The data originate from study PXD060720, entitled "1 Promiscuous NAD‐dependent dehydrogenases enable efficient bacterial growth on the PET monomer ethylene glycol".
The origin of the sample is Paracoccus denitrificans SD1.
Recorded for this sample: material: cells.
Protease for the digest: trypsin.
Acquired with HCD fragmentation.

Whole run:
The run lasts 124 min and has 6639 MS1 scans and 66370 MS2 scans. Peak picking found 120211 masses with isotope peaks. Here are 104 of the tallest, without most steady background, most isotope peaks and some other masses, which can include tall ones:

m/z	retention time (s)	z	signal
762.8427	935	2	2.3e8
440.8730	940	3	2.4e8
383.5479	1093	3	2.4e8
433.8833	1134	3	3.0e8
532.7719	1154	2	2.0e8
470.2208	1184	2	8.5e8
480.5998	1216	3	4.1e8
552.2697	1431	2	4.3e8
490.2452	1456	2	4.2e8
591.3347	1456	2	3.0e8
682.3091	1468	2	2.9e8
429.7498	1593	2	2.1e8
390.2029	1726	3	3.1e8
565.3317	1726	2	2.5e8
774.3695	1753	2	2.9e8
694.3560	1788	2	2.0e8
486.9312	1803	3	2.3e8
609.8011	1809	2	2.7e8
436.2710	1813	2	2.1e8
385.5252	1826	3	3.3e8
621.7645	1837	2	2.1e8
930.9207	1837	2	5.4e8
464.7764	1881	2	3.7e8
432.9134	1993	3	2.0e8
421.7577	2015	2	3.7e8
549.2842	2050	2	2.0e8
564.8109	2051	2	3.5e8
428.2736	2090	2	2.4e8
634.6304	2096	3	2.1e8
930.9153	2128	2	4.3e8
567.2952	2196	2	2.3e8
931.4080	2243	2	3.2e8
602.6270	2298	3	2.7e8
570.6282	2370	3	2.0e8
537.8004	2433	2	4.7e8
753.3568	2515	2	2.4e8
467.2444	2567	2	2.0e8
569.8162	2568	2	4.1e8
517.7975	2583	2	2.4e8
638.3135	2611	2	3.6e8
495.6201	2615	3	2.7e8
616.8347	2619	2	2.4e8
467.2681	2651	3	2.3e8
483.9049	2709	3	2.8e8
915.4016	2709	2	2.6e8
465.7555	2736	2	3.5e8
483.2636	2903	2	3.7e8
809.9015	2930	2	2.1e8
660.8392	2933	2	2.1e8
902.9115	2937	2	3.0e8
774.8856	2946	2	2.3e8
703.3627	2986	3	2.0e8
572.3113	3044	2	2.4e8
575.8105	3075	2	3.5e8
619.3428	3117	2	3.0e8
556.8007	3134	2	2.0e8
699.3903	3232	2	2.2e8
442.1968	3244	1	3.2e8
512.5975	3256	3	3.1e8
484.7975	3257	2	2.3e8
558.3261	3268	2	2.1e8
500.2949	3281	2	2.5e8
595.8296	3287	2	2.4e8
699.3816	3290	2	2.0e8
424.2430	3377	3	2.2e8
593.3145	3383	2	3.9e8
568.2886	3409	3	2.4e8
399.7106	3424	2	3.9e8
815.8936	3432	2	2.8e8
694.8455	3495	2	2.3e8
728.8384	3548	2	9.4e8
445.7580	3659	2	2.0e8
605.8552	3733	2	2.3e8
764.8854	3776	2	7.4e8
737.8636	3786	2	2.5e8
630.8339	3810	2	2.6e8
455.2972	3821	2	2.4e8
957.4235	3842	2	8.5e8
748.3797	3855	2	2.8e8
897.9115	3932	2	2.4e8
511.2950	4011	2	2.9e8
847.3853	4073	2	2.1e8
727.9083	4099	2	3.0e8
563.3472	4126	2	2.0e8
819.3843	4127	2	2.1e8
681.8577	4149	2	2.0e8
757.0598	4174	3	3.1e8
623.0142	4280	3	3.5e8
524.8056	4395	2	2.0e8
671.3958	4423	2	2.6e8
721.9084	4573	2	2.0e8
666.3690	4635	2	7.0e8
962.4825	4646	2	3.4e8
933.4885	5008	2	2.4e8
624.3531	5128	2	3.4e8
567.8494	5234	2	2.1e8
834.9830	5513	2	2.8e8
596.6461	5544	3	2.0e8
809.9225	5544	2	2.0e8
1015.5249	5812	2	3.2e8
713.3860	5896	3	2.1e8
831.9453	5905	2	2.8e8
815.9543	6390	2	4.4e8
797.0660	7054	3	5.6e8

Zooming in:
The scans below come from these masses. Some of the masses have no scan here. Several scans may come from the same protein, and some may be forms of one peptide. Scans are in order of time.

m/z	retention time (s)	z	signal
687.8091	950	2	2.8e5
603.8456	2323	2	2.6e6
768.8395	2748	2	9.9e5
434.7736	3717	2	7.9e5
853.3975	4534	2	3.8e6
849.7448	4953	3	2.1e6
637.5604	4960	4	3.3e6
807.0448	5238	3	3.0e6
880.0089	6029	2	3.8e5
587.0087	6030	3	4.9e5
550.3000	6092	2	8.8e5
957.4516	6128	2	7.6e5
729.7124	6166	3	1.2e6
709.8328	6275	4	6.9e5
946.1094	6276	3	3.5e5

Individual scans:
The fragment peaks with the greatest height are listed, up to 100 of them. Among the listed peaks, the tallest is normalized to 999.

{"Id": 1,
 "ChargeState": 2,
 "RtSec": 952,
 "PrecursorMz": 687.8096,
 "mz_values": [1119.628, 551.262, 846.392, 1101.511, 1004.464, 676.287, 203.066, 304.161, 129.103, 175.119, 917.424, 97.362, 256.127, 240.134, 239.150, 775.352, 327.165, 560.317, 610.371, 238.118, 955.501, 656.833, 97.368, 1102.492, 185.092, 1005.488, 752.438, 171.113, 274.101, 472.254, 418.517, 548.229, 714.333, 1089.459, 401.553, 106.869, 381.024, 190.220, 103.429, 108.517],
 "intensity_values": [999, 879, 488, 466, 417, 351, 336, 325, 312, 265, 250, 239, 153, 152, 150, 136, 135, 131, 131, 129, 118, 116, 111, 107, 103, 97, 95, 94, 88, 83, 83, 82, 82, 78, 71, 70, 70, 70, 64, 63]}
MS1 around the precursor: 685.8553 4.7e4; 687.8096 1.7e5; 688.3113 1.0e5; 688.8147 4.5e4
Annotated peaks: none
Possible peptides: not identified

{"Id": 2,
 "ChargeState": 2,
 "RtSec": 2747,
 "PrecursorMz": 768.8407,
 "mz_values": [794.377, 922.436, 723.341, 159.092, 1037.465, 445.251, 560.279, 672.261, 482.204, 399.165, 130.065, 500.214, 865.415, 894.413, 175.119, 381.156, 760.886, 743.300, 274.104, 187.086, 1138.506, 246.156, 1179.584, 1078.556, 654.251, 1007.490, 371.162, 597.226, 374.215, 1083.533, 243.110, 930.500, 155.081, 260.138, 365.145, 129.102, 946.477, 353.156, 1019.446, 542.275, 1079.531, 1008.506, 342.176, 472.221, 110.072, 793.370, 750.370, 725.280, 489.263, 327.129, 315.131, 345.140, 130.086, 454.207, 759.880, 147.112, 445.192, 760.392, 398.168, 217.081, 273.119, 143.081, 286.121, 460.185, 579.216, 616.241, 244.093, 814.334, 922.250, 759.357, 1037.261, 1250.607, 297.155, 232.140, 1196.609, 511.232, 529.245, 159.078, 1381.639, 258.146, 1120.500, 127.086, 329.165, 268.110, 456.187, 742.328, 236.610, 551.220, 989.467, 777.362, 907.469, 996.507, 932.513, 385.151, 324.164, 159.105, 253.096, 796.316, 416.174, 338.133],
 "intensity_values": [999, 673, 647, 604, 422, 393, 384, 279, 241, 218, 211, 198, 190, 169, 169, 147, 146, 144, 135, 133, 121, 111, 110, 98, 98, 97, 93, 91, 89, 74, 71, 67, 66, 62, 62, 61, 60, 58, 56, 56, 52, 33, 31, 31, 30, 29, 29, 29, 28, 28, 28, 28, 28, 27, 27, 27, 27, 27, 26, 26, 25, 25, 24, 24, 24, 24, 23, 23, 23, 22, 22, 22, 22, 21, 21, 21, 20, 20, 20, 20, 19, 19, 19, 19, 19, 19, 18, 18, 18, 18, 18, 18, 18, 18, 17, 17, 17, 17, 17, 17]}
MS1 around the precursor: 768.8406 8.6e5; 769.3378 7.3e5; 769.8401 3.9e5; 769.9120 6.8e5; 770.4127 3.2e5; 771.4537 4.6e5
Annotated peaks: 794.377 -> y7, 922.436 -> y9, 723.341 -> y6, 159.092 -> Imm-W, 1037.465 -> y10, 445.251 -> y4, 560.279 -> y5, 672.261 -> b6, 482.204 -> b4-H2O, 399.165 -> b3, 500.214 -> b4, 865.415 -> y8, 175.119 -> y1, 381.156 -> b3-H2O, 743.300 -> b7, 274.104 -> internal TDG, 1138.506 -> y11, 246.156 -> y2, 654.251 -> b6-H2O, 597.226 -> b5-H2O, 374.215 -> y3, 1019.446 -> y10-H2O, 472.221 -> a4, 315.131 -> internal DAQ, 345.140 -> internal TDGA, 217.081 -> internal TD, 143.081 -> internal AA, 460.185 -> internal WTDG, 244.093 -> internal DGA, 814.334 -> b8, 1120.500 -> y11-H2O
Possible peptides:
  (pyro)-QTWTDGAAYDAQAR (prob. 0.99)

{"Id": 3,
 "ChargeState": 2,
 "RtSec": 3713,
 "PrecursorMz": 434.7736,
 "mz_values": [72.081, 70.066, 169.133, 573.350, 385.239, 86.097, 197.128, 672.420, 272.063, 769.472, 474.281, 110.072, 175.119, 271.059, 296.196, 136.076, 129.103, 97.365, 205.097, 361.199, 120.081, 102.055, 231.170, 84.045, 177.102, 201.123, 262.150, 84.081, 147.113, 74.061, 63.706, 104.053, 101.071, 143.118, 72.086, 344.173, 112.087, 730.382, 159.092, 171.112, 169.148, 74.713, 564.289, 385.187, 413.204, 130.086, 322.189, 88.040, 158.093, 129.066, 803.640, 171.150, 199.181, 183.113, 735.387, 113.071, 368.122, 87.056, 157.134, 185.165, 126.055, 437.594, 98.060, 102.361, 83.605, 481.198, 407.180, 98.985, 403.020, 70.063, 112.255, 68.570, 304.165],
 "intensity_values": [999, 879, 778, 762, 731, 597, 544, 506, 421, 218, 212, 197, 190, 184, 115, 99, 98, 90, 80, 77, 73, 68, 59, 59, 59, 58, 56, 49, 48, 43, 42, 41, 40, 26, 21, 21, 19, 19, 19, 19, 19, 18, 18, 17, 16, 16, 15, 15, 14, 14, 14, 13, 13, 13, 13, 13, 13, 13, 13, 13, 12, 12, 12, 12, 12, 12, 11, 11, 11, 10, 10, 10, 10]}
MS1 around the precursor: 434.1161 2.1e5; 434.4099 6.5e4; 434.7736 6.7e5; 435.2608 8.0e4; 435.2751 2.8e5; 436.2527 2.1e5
Annotated peaks: 72.081 -> Imm-V, 70.066 -> Imm-P, 169.133 -> a2, 573.350 -> y4, 385.239 -> y6^2, 86.097 -> Imm-L/I, 197.128 -> b2, 672.420 -> y5, 769.472 -> y6, 474.281 -> y3, 175.119 -> y1, 296.196 -> b3, 361.199 -> y2, 344.173 -> y2-NH3, 112.087 -> Imm-R-NH3, 159.092 -> Imm-W, 158.093 -> y1-NH3
Possible peptides:
  VPVVLWR (prob. 0.99)

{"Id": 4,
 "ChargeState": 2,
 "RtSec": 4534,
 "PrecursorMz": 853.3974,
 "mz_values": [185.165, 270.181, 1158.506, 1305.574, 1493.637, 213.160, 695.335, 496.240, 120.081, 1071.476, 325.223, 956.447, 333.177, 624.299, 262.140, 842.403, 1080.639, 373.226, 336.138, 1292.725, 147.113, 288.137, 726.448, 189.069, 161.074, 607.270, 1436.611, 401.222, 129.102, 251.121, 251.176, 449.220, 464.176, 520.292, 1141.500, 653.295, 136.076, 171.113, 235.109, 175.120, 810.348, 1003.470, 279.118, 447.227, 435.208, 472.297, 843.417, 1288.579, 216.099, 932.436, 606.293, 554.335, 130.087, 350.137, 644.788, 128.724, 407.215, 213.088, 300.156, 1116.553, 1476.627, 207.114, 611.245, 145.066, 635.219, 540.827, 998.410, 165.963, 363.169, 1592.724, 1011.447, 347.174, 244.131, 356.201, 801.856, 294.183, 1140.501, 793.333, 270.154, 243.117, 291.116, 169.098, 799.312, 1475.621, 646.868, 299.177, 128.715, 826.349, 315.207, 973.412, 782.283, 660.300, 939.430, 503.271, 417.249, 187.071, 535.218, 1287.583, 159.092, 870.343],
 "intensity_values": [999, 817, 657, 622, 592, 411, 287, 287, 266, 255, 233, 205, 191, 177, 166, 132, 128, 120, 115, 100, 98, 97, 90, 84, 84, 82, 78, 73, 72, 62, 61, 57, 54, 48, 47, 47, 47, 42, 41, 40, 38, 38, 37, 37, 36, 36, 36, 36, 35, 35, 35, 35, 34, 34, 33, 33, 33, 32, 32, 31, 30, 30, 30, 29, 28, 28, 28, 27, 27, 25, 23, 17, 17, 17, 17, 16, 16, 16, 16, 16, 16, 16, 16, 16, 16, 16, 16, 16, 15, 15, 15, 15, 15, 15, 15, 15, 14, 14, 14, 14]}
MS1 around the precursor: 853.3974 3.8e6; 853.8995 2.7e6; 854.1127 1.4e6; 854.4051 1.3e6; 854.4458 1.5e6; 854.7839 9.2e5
Annotated peaks: 185.165 -> a2, 270.181 -> b3, 1158.506 -> y10, 1305.574 -> y11, 1493.637 -> y13, 213.160 -> b2, 695.335 -> y6, 496.240 -> y4, 120.081 -> Imm-F, 1071.476 -> y9, 956.447 -> y8, 333.177 -> y3, 624.299 -> y5, 262.140 -> y2, 842.403 -> y7, 373.226 -> a4, 336.138 -> internal GMF, 147.113 -> y1, 288.137 -> internal VGM, 189.069 -> internal GM, 161.074 -> internal GM-CO, 607.270 -> y5-NH3, 1436.611 -> y12, 401.222 -> b4, 129.102 -> y1-H2O, 251.121 -> internal MF-CO, 464.176 -> internal FSDN, 653.295 -> y11^2, 136.076 -> Imm-Y, 235.109 -> internal FS, 279.118 -> internal MF, 435.208 -> internal VGMF, 606.293 -> y5-H2O, 130.087 -> y1-NH3, 350.137 -> internal FSD, 207.114 -> internal FS-CO, 363.169 -> internal AQY, 347.174 -> internal FAQ, 244.131 -> y2-H2O, 1140.501 -> y10-H2O, 1475.621 -> y13-H2O, 187.071 -> internal AD
Possible peptides:
  LVGMFSDNFAQYADK (prob. 0.99)
Likely co-fragmented peptide: SQTEPTISANPAAPDPTGVPVIEIR/3 at m/z 854.11, with 175.120 -> y1, 216.099 -> b2, 417.249 -> y3, 726.448 -> y6, 1080.639 -> y10, 1292.725 -> y12

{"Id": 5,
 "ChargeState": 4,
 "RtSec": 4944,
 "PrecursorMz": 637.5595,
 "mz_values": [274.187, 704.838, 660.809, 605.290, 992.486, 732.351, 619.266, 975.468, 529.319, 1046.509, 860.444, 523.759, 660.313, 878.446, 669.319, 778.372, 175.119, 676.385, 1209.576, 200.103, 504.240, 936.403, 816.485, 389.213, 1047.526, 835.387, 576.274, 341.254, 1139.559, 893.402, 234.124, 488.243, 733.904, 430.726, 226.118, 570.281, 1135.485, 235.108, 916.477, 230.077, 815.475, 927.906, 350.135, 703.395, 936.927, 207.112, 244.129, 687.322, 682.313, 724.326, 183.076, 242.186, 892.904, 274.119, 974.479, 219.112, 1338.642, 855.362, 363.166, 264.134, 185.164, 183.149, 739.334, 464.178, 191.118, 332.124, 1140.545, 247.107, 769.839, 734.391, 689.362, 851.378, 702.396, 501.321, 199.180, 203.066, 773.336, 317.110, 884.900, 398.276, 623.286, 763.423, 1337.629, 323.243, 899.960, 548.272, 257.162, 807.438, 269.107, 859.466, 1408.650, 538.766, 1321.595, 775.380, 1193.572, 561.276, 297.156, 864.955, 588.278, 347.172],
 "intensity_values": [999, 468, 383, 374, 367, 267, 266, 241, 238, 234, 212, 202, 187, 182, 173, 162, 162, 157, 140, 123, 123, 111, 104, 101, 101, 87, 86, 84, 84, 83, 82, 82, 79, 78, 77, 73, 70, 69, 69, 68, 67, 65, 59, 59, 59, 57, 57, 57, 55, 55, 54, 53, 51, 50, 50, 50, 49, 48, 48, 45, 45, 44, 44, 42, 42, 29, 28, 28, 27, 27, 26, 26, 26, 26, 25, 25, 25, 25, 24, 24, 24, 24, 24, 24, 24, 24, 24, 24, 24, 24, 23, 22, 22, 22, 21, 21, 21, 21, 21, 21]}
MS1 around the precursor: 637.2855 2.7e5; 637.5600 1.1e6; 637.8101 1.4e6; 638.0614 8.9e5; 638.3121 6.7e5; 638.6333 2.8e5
Annotated peaks: 274.187 -> y2, 704.838 -> y12^2, 660.809 -> y11-NH3^2, 605.290 -> y10^2, 992.486 -> b9, 732.351 -> y6, 619.266 -> y5, 975.468 -> y8, 529.319 -> b5, 1046.509 -> y9, 860.444 -> y7, 523.759 -> y9^2, 660.313 -> y11-H2O^2, 878.446 -> b8, 669.319 -> y11^2, 778.372 -> y13^2, 175.119 -> y1, 676.385 -> b6, 1209.576 -> y10, 200.103 -> internal AQ, 504.240 -> y4, 389.213 -> y3, 835.387 -> y14^2, 341.254 -> b3, 1139.559 -> b10, 893.402 -> y15^2+i, 488.243 -> y8^2, 430.726 -> y7^2, 570.281 -> b10^2, 235.108 -> internal FS, 230.077 -> internal DN, 927.906 -> y16-NH3^2, 350.135 -> internal FSD, 207.112 -> internal FS-CO, 244.129 -> internal DK, 242.186 -> b2, 892.904 -> y15^2, 974.479 -> b9-H2O, 219.112 -> internal FA, 1338.642 -> b12, 363.166 -> internal AQY, 464.178 -> internal FSDN, 191.118 -> internal FA-CO, 332.124 -> internal FSD-H2O, 501.321 -> a5, 203.066 -> internal SD, 317.110 -> internal SDN, 398.276 -> b4, 763.423 -> b7, 1337.629 -> y11, 323.243 -> b3-H2O, 257.162 -> y2-NH3, 1193.572 -> b11-NH3, 561.276 -> b10-H2O^2, 347.172 -> internal FAQ
Possible peptides:
  KLVGMFSDNFAQYADKIDDDVR (prob. 0.99)

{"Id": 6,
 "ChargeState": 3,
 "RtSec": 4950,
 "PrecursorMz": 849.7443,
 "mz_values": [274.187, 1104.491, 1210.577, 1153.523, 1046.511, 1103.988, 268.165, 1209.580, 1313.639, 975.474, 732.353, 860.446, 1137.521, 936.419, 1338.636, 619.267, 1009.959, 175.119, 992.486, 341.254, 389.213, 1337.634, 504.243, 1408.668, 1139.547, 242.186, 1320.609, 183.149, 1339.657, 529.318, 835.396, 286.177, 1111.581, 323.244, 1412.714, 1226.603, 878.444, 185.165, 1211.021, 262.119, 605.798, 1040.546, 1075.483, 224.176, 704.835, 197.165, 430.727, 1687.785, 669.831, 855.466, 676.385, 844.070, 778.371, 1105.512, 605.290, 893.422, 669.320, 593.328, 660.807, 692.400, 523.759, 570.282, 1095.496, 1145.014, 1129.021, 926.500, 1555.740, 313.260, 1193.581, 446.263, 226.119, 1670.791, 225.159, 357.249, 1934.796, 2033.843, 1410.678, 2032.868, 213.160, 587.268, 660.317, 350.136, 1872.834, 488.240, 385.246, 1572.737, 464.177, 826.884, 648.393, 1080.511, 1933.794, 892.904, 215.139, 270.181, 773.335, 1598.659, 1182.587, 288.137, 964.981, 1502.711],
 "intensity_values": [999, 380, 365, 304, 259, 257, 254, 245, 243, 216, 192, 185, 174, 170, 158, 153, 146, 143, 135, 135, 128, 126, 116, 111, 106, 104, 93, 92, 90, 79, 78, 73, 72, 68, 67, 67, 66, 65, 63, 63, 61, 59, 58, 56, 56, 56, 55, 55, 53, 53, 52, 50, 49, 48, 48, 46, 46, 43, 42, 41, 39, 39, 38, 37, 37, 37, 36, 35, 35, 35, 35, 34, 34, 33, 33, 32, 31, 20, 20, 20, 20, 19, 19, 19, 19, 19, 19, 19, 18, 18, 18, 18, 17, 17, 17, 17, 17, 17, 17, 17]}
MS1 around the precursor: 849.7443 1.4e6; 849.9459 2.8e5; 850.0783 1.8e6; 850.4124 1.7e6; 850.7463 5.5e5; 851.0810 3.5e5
The same neutral mass as scan 5, at another charge and at about the same time. Recurring here: scan 5's y10, y10^2, y11, y11^2, y12^2, y13^2, y14^2 and y15^2.
Annotated peaks: 274.187 -> y2, 1104.491 -> y19^2+i, 1210.577 -> y10+i, 1153.523 -> y20^2, 1046.511 -> y9, 1103.988 -> y19^2, 1209.580 -> y10, 975.474 -> y8, 732.353 -> y6, 860.446 -> y7, 1137.521 -> b20^2, 936.419 -> y16^2, 1338.636 -> y11+i, 619.267 -> y5, 1009.959 -> y17^2, 175.119 -> y1, 992.486 -> b9, 341.254 -> b3, 389.213 -> y3, 1337.634 -> y11, 504.243 -> y4, 1408.668 -> y12, 1139.547 -> b10, 242.186 -> b2, 1320.609 -> y11-NH3, 529.318 -> b5, 835.396 -> y14^2, 323.244 -> b3-H2O, 878.444 -> b8, 185.165 -> internal LV-CO, 262.119 -> internal NF, 605.798 -> b11^2, 1075.483 -> y18^2, 224.176 -> b2-H2O, 704.835 -> y12^2, 430.727 -> y7^2, 1687.785 -> b15, 669.831 -> b12^2, 676.385 -> b6, 844.070 -> precursor-NH3^3, 778.371 -> y13^2, 605.290 -> y10^2, 669.320 -> y11^2, 660.807 -> y11-NH3^2, 523.759 -> y9^2, 570.282 -> b10^2, 1145.014 -> y20-NH3^2, 1555.740 -> y13, 313.260 -> a3, 225.159 -> b2-NH3, 213.160 -> internal LV, 660.317 -> y11-H2O^2, 350.136 -> internal FSD, 488.240 -> y8^2, 1572.737 -> b14, 464.177 -> internal FSDN, 826.884 -> y14-NH3^2, 648.393 -> a6, 892.904 -> y15^2, 270.181 -> internal LVG, 288.137 -> internal VGM, 964.981 -> b17^2
Possible peptides:
  KLVGMFSDNFAQYADKIDDDVR (prob. 0.99)

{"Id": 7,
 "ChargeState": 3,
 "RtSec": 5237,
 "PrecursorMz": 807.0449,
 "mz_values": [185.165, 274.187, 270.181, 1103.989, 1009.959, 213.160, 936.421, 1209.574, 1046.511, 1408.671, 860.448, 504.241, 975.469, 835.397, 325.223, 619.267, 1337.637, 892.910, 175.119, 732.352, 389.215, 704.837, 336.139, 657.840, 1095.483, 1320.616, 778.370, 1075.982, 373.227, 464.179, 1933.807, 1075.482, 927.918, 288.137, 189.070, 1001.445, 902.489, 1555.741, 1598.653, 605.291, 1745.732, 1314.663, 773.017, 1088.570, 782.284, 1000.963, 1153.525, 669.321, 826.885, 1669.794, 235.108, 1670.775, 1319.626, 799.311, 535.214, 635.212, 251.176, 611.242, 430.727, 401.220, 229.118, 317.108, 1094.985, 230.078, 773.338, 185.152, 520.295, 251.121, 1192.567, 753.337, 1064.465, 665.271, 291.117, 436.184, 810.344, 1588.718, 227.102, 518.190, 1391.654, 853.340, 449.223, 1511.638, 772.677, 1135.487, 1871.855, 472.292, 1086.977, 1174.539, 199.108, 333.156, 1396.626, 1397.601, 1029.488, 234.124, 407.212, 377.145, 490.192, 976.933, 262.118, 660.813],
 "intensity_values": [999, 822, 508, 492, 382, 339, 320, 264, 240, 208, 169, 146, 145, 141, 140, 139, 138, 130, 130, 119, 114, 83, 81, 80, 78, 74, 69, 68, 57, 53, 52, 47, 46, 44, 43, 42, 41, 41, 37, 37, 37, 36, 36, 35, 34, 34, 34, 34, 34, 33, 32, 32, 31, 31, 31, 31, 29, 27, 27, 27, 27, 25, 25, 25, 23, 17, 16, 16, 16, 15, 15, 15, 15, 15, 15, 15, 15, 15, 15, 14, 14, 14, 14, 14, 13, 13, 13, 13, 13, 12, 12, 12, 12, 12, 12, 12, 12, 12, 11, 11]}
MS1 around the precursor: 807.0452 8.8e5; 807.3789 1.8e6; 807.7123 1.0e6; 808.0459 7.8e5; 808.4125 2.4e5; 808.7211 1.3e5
Relative to scan 5, this peptide measures about 128.10 Da lighter. Shared peaks include that scan's y10, y10^2, y11, y11^2, y12^2, y13^2, y14^2 and y15^2. Moved by the same mass: that scan's b3 to 213.160 (b2 here), b4 to 270.181 (b3 here), b5 to 401.220 (b4 here).
Annotated peaks: 185.165 -> a2, 274.187 -> y2, 270.181 -> b3, 1103.989 -> y19^2, 1009.959 -> y17^2, 213.160 -> b2, 936.421 -> y16^2, 1209.574 -> y10, 1046.511 -> y9, 1408.671 -> y12, 860.448 -> y7, 504.241 -> y4, 975.469 -> y8, 835.397 -> y14^2, 619.267 -> y5, 1337.637 -> y11, 892.910 -> y15^2, 175.119 -> y1, 732.352 -> y6, 389.215 -> y3, 704.837 -> y12^2, 336.139 -> internal GMF, 1095.483 -> y19-NH3^2, 1320.616 -> y11-NH3, 778.370 -> y13^2, 1075.982 -> y18^2+i, 373.227 -> a4, 464.179 -> internal FSDN, 1075.482 -> y18^2, 927.918 -> y16-NH3^2, 288.137 -> internal VGM, 189.070 -> internal GM, 1001.445 -> y17-NH3^2, 1555.741 -> y13, 605.291 -> y10^2, 1153.525 -> y20^2, 669.321 -> y11^2, 826.885 -> y14-NH3^2, 1669.794 -> y14, 235.108 -> internal FS, 1319.626 -> y11-H2O, 430.727 -> y7^2, 401.220 -> b4, 229.118 -> internal ID, 317.108 -> internal SDN, 1094.985 -> y19-H2O^2, 230.078 -> internal DN, 1064.465 -> b19-H2O^2, 1391.654 -> y12-NH3, 1871.855 -> y16, 333.156 -> internal NFA, 1029.488 -> y9-NH3, 234.124 -> internal NF-CO, 377.145 -> internal DNF, 262.118 -> internal NF, 660.813 -> y11-NH3^2
Possible peptides:
  LVGMFSDNFAQYADKIDDDVR (prob. 0.99)

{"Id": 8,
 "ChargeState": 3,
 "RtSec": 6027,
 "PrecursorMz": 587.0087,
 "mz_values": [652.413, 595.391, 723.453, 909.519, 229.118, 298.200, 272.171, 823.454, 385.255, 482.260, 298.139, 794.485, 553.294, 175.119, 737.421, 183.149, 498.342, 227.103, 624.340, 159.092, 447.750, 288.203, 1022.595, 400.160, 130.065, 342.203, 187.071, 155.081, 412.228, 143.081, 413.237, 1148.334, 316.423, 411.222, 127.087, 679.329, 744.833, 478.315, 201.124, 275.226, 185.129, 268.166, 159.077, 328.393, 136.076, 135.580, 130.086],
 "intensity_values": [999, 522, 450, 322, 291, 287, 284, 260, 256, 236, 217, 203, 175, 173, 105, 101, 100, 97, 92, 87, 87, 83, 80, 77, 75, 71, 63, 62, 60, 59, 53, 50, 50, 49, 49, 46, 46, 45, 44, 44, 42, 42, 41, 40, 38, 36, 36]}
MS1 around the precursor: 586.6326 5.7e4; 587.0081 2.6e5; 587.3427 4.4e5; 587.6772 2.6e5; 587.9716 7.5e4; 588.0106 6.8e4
Annotated peaks: 652.413 -> y6, 595.391 -> y5, 723.453 -> y7, 909.519 -> y9, 229.118 -> internal ID, 298.200 -> y5^2, 272.171 -> y2, 385.255 -> y3, 482.260 -> internal PEALA, 298.139 -> internal APE, 794.485 -> y8, 553.294 -> b6, 175.119 -> y1, 737.421 -> b8, 498.342 -> y4, 227.103 -> internal PE, 624.340 -> b7, 1022.595 -> y10, 342.203 -> internal LID, 187.071 -> internal DA, 155.081 -> internal GP, 143.081 -> b2, 413.237 -> internal ALID, 411.222 -> internal PEAL, 127.087 -> internal GP-CO, 201.124 -> internal ID-CO, 185.129 -> internal AL, 268.166 -> internal GPI, 159.077 -> internal DA-CO
Possible peptides:
  AAPEALALIDAAGPILPR (prob. 0.99)

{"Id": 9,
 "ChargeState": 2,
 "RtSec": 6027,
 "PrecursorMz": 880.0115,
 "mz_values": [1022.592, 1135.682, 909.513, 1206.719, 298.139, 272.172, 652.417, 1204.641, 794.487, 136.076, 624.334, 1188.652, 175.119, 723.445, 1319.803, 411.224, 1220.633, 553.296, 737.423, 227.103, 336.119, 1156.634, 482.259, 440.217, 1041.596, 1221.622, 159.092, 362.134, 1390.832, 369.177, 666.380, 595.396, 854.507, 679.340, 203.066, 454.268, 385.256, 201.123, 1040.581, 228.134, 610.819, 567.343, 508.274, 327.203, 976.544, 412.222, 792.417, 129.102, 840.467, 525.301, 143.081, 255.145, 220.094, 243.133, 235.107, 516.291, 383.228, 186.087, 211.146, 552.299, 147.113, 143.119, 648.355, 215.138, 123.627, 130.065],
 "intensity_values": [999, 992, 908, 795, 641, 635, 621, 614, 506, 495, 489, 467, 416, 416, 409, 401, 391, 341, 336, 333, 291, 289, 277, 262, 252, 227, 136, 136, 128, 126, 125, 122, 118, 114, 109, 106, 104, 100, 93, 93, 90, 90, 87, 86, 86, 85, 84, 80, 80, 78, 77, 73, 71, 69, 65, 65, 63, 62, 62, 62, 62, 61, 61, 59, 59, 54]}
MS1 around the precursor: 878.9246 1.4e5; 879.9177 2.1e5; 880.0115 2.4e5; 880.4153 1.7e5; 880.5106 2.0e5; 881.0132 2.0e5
The same neutral mass as scan 8, at another charge and at about the same time. Recurring here: scan 8's y2, y3, y5, y6, y7, y8, y9 and y10.
Annotated peaks: 1022.592 -> y10, 1135.682 -> y11, 909.513 -> y9, 1206.719 -> y12, 298.139 -> internal APE, 272.172 -> y2, 652.417 -> y6, 794.487 -> y8, 624.334 -> b7, 175.119 -> y1, 723.445 -> y7, 1319.803 -> y13, 411.224 -> internal PEAL, 553.296 -> b6, 737.423 -> b8, 227.103 -> internal PE, 482.259 -> internal PEALA, 440.217 -> b5, 1390.832 -> y14, 369.177 -> b4, 595.396 -> y5, 385.256 -> y3, 412.222 -> a5, 525.301 -> a6, 143.081 -> b2, 255.145 -> y2-NH3, 211.146 -> internal PI
Possible peptides:
  AAPEALALIDAAGPILPR (prob. 0.99)

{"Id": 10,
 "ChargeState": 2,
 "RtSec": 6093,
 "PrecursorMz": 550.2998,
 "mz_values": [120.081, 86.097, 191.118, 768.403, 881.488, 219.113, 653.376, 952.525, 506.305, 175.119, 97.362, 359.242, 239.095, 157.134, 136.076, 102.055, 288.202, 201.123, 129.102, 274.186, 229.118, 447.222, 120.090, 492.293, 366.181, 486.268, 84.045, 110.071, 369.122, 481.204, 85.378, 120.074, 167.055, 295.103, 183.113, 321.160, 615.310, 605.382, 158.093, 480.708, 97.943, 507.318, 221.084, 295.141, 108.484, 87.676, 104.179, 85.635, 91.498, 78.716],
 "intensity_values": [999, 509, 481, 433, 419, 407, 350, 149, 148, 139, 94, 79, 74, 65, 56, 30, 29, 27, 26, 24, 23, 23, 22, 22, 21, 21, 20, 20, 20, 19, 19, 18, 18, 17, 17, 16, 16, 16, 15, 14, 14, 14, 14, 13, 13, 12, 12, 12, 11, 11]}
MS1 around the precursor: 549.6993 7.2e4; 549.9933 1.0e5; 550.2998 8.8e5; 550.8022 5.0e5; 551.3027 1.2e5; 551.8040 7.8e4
Annotated peaks: 120.081 -> Imm-F, 86.097 -> Imm-L/I, 191.118 -> a2, 768.403 -> y6, 881.488 -> y7, 219.113 -> b2, 653.376 -> y5, 952.525 -> y8, 506.305 -> y4, 175.119 -> y1, 359.242 -> y3, 288.202 -> y2, 201.123 -> internal LD-CO, 229.118 -> internal LD, 447.222 -> b4, 366.181 -> internal FFA, 481.204 -> internal DFFA, 158.093 -> y1-NH3
Possible peptides:
  FALDFFALR (prob. 0.99)

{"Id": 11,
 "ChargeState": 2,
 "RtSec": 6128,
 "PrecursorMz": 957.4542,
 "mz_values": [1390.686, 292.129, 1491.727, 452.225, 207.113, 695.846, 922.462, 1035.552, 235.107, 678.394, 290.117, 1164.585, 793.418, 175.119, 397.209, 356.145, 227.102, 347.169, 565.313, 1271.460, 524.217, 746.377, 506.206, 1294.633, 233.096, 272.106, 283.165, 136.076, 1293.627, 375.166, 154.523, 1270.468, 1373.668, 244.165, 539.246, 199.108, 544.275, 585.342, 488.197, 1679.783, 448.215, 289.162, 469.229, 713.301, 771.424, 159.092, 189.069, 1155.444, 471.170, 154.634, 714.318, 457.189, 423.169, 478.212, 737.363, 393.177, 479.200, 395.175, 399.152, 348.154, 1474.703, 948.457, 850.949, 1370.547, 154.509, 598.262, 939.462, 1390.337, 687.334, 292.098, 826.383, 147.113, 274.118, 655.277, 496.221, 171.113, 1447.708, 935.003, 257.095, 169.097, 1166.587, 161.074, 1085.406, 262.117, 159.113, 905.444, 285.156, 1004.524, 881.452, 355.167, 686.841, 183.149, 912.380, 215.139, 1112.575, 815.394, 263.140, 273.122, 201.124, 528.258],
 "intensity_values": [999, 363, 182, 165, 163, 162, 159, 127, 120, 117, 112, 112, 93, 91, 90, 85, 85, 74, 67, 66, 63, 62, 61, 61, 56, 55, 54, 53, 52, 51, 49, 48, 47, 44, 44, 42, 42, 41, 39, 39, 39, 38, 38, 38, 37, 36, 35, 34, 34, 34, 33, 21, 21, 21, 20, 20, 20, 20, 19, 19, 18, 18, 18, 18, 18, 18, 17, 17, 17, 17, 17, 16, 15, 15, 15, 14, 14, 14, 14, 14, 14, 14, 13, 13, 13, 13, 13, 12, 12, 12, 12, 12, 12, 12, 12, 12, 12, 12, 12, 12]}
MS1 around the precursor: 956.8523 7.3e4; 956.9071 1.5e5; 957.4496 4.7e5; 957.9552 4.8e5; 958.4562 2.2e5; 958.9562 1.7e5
Annotated peaks: 1390.686 -> y11, 292.129 -> b3, 1491.727 -> y12, 452.225 -> y3, 207.113 -> a2, 695.846 -> y11^2, 922.462 -> y7, 1035.552 -> y8, 235.107 -> b2, 678.394 -> y5, 290.117 -> internal GMT, 1164.585 -> y9, 793.418 -> y6, 175.119 -> y1, 356.145 -> internal PEE, 227.102 -> internal PE, 565.313 -> y4, 524.217 -> b5, 746.377 -> y12^2, 506.206 -> b5-H2O, 1294.633 -> y10+i, 233.096 -> internal MT, 272.106 -> internal GMT-H2O, 136.076 -> Imm-Y, 1293.627 -> y10, 1373.668 -> y11-NH3, 199.108 -> internal TP, 1679.783 -> y14, 289.162 -> y2, 469.229 -> internal PEEI, 713.301 -> internal PEEIED, 189.069 -> internal GM, 457.189 -> internal TPEE, 423.169 -> b4, 737.363 -> y12-H2O^2, 395.175 -> a4, 1474.703 -> y12-NH3, 687.334 -> y11-NH3^2, 274.118 -> b3-H2O, 496.221 -> a5, 171.113 -> internal TP-CO, 161.074 -> internal GM-CO, 905.444 -> y7-NH3, 686.841 -> y11-H2O^2
Possible peptides:
  SFGMTPEEIEDLIYNR (prob. 0.99)

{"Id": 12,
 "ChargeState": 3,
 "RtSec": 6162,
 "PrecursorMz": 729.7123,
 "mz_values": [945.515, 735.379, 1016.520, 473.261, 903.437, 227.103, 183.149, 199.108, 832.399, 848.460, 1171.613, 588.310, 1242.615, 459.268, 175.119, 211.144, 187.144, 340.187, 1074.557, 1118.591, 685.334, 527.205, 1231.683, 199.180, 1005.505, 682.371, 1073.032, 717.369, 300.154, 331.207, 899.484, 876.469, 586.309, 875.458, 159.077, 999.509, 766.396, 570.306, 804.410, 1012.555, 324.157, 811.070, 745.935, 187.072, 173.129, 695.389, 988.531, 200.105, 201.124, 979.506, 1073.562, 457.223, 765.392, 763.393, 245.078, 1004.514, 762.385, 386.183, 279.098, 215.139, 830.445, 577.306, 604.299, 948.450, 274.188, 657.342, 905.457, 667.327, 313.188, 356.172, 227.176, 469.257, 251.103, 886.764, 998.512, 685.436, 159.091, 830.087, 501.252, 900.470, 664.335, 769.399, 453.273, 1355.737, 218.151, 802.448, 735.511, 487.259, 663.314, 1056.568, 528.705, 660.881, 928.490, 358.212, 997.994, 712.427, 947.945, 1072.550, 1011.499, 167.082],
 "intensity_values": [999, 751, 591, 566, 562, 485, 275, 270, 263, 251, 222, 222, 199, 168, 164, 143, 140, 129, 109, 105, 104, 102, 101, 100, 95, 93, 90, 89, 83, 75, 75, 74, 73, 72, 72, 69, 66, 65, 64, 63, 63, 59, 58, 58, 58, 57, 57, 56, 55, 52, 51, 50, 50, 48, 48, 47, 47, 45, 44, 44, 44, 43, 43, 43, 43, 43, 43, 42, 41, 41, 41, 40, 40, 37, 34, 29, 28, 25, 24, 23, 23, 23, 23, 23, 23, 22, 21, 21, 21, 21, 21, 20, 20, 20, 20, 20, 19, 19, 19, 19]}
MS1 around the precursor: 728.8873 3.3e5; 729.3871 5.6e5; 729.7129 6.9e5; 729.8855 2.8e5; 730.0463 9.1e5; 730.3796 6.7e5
Annotated peaks: 945.515 -> y8, 735.379 -> y6, 1016.520 -> b9, 473.261 -> y8^2, 903.437 -> b8, 227.103 -> internal PE, 183.149 -> internal LP-CO, 199.108 -> internal PE-CO, 832.399 -> b7, 848.460 -> y7, 1171.613 -> y10, 588.310 -> y5, 1242.615 -> b11, 459.268 -> y4, 175.119 -> y1, 211.144 -> internal LP, 340.187 -> internal LPE, 1074.557 -> y9, 685.334 -> b6, 717.369 -> y6-H2O, 300.154 -> b3, 331.207 -> y3, 586.309 -> y10^2, 159.077 -> a2, 324.157 -> internal PEP, 187.072 -> b2, 988.531 -> a9, 457.223 -> internal THFA, 386.183 -> internal FTH, 830.445 -> y7-H2O, 577.306 -> y10-H2O^2, 274.188 -> y2, 356.172 -> internal HFA, 469.257 -> internal HFAL, 998.512 -> b9-H2O, 1355.737 -> y12, 487.259 -> internal EPLF, 928.490 -> y8-NH3, 358.212 -> internal PLF
Possible peptides:
  DALFTHFALPEPLFEQGVR (prob. 0.99)

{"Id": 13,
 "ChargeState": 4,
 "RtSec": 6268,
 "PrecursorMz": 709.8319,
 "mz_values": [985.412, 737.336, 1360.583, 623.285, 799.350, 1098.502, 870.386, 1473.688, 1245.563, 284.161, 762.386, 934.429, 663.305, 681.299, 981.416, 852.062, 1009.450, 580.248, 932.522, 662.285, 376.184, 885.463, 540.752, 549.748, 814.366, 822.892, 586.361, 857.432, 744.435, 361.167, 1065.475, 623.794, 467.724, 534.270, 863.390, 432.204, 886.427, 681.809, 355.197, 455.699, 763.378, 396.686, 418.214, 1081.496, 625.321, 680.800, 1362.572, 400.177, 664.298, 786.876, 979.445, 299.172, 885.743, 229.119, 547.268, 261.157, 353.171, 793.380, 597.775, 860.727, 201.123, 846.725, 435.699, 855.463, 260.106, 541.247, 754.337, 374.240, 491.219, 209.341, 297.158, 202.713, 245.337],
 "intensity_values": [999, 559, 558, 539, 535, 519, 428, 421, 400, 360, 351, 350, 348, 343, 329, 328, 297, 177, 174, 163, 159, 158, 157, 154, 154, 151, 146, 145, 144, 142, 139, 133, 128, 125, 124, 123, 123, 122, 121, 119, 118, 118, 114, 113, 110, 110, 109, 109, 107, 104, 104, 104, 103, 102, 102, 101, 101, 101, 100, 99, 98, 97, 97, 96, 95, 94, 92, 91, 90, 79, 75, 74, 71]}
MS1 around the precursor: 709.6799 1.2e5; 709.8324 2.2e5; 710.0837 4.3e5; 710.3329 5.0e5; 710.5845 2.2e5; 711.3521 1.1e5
Annotated peaks: 985.412 -> y8, 737.336 -> y12^2, 1360.583 -> y11, 623.285 -> y10^2, 799.350 -> y6, 1098.502 -> y9, 870.386 -> y7, 1473.688 -> y12, 1245.563 -> y10, 284.161 -> b3, 934.429 -> b11, 662.285 -> y5, 376.184 -> internal LDF, 540.752 -> y9-H2O^2, 549.748 -> y9^2, 361.167 -> b8^2, 1065.475 -> b12, 623.794 -> b14-H2O^2, 467.724 -> b11^2, 863.390 -> b10, 432.204 -> b10^2, 886.427 -> y15^2, 355.197 -> b4, 396.686 -> b9^2, 418.214 -> y3, 680.800 -> y11^2, 400.177 -> y6^2, 786.876 -> y13^2, 299.172 -> internal QAV, 229.119 -> internal LD, 547.268 -> y4, 261.157 -> internal FI, 201.123 -> internal LD-CO, 435.699 -> y7^2, 260.106 -> internal MQ, 541.247 -> y9-NH3^2
Possible peptides:
  SPVAGGDHAAAMQAVLDFIDAHDEGWR (prob. 0.99)

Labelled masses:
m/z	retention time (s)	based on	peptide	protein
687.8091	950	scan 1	not assigned	-
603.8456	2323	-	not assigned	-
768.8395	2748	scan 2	(pyro)-QTWTDGAAYDAQAR	pckA
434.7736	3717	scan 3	VPVVLWR	ftsQ
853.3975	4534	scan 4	LVGMFSDNFAQYADK	pckA
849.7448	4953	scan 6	KLVGMFSDNFAQYADKIDDDVR	pckA
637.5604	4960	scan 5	KLVGMFSDNFAQYADKIDDDVR	pckA
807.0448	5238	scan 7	LVGMFSDNFAQYADKIDDDVR	pckA
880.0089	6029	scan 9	AAPEALALIDAAGPILPR	ftsQ
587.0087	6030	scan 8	AAPEALALIDAAGPILPR	ftsQ
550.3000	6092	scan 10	FALDFFALR	ackA
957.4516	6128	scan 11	SFGMTPEEIEDLIYNR	ackA
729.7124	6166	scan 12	DALFTHFALPEPLFEQGVR	ackA
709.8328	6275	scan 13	SPVAGGDHAAAMQAVLDFIDAHDEGWR	ackA
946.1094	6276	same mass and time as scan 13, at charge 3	SPVAGGDHAAAMQAVLDFIDAHDEGWR	ackA

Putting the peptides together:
- Scans 2, 4, 5, 6 and 7: 4 peptides of Phosphoenolpyruvate carboxykinase (ATP) (pckA, A1B5Z2). These scans cover residues 492-527 of its 532 residues.
- Scans 3, 8 and 9: 2 peptides of Cell division protein FtsQ (ftsQ, A1BAK9). These scans cover residues 173-179 and 217-234 of its 340 residues.
- Scans 10, 11, 12 and 13: 4 peptides of Acetate kinase (ackA, A1B9S8). These scans cover residues 54-80, 153-171, 251-266 and 292-300 of its 367 residues.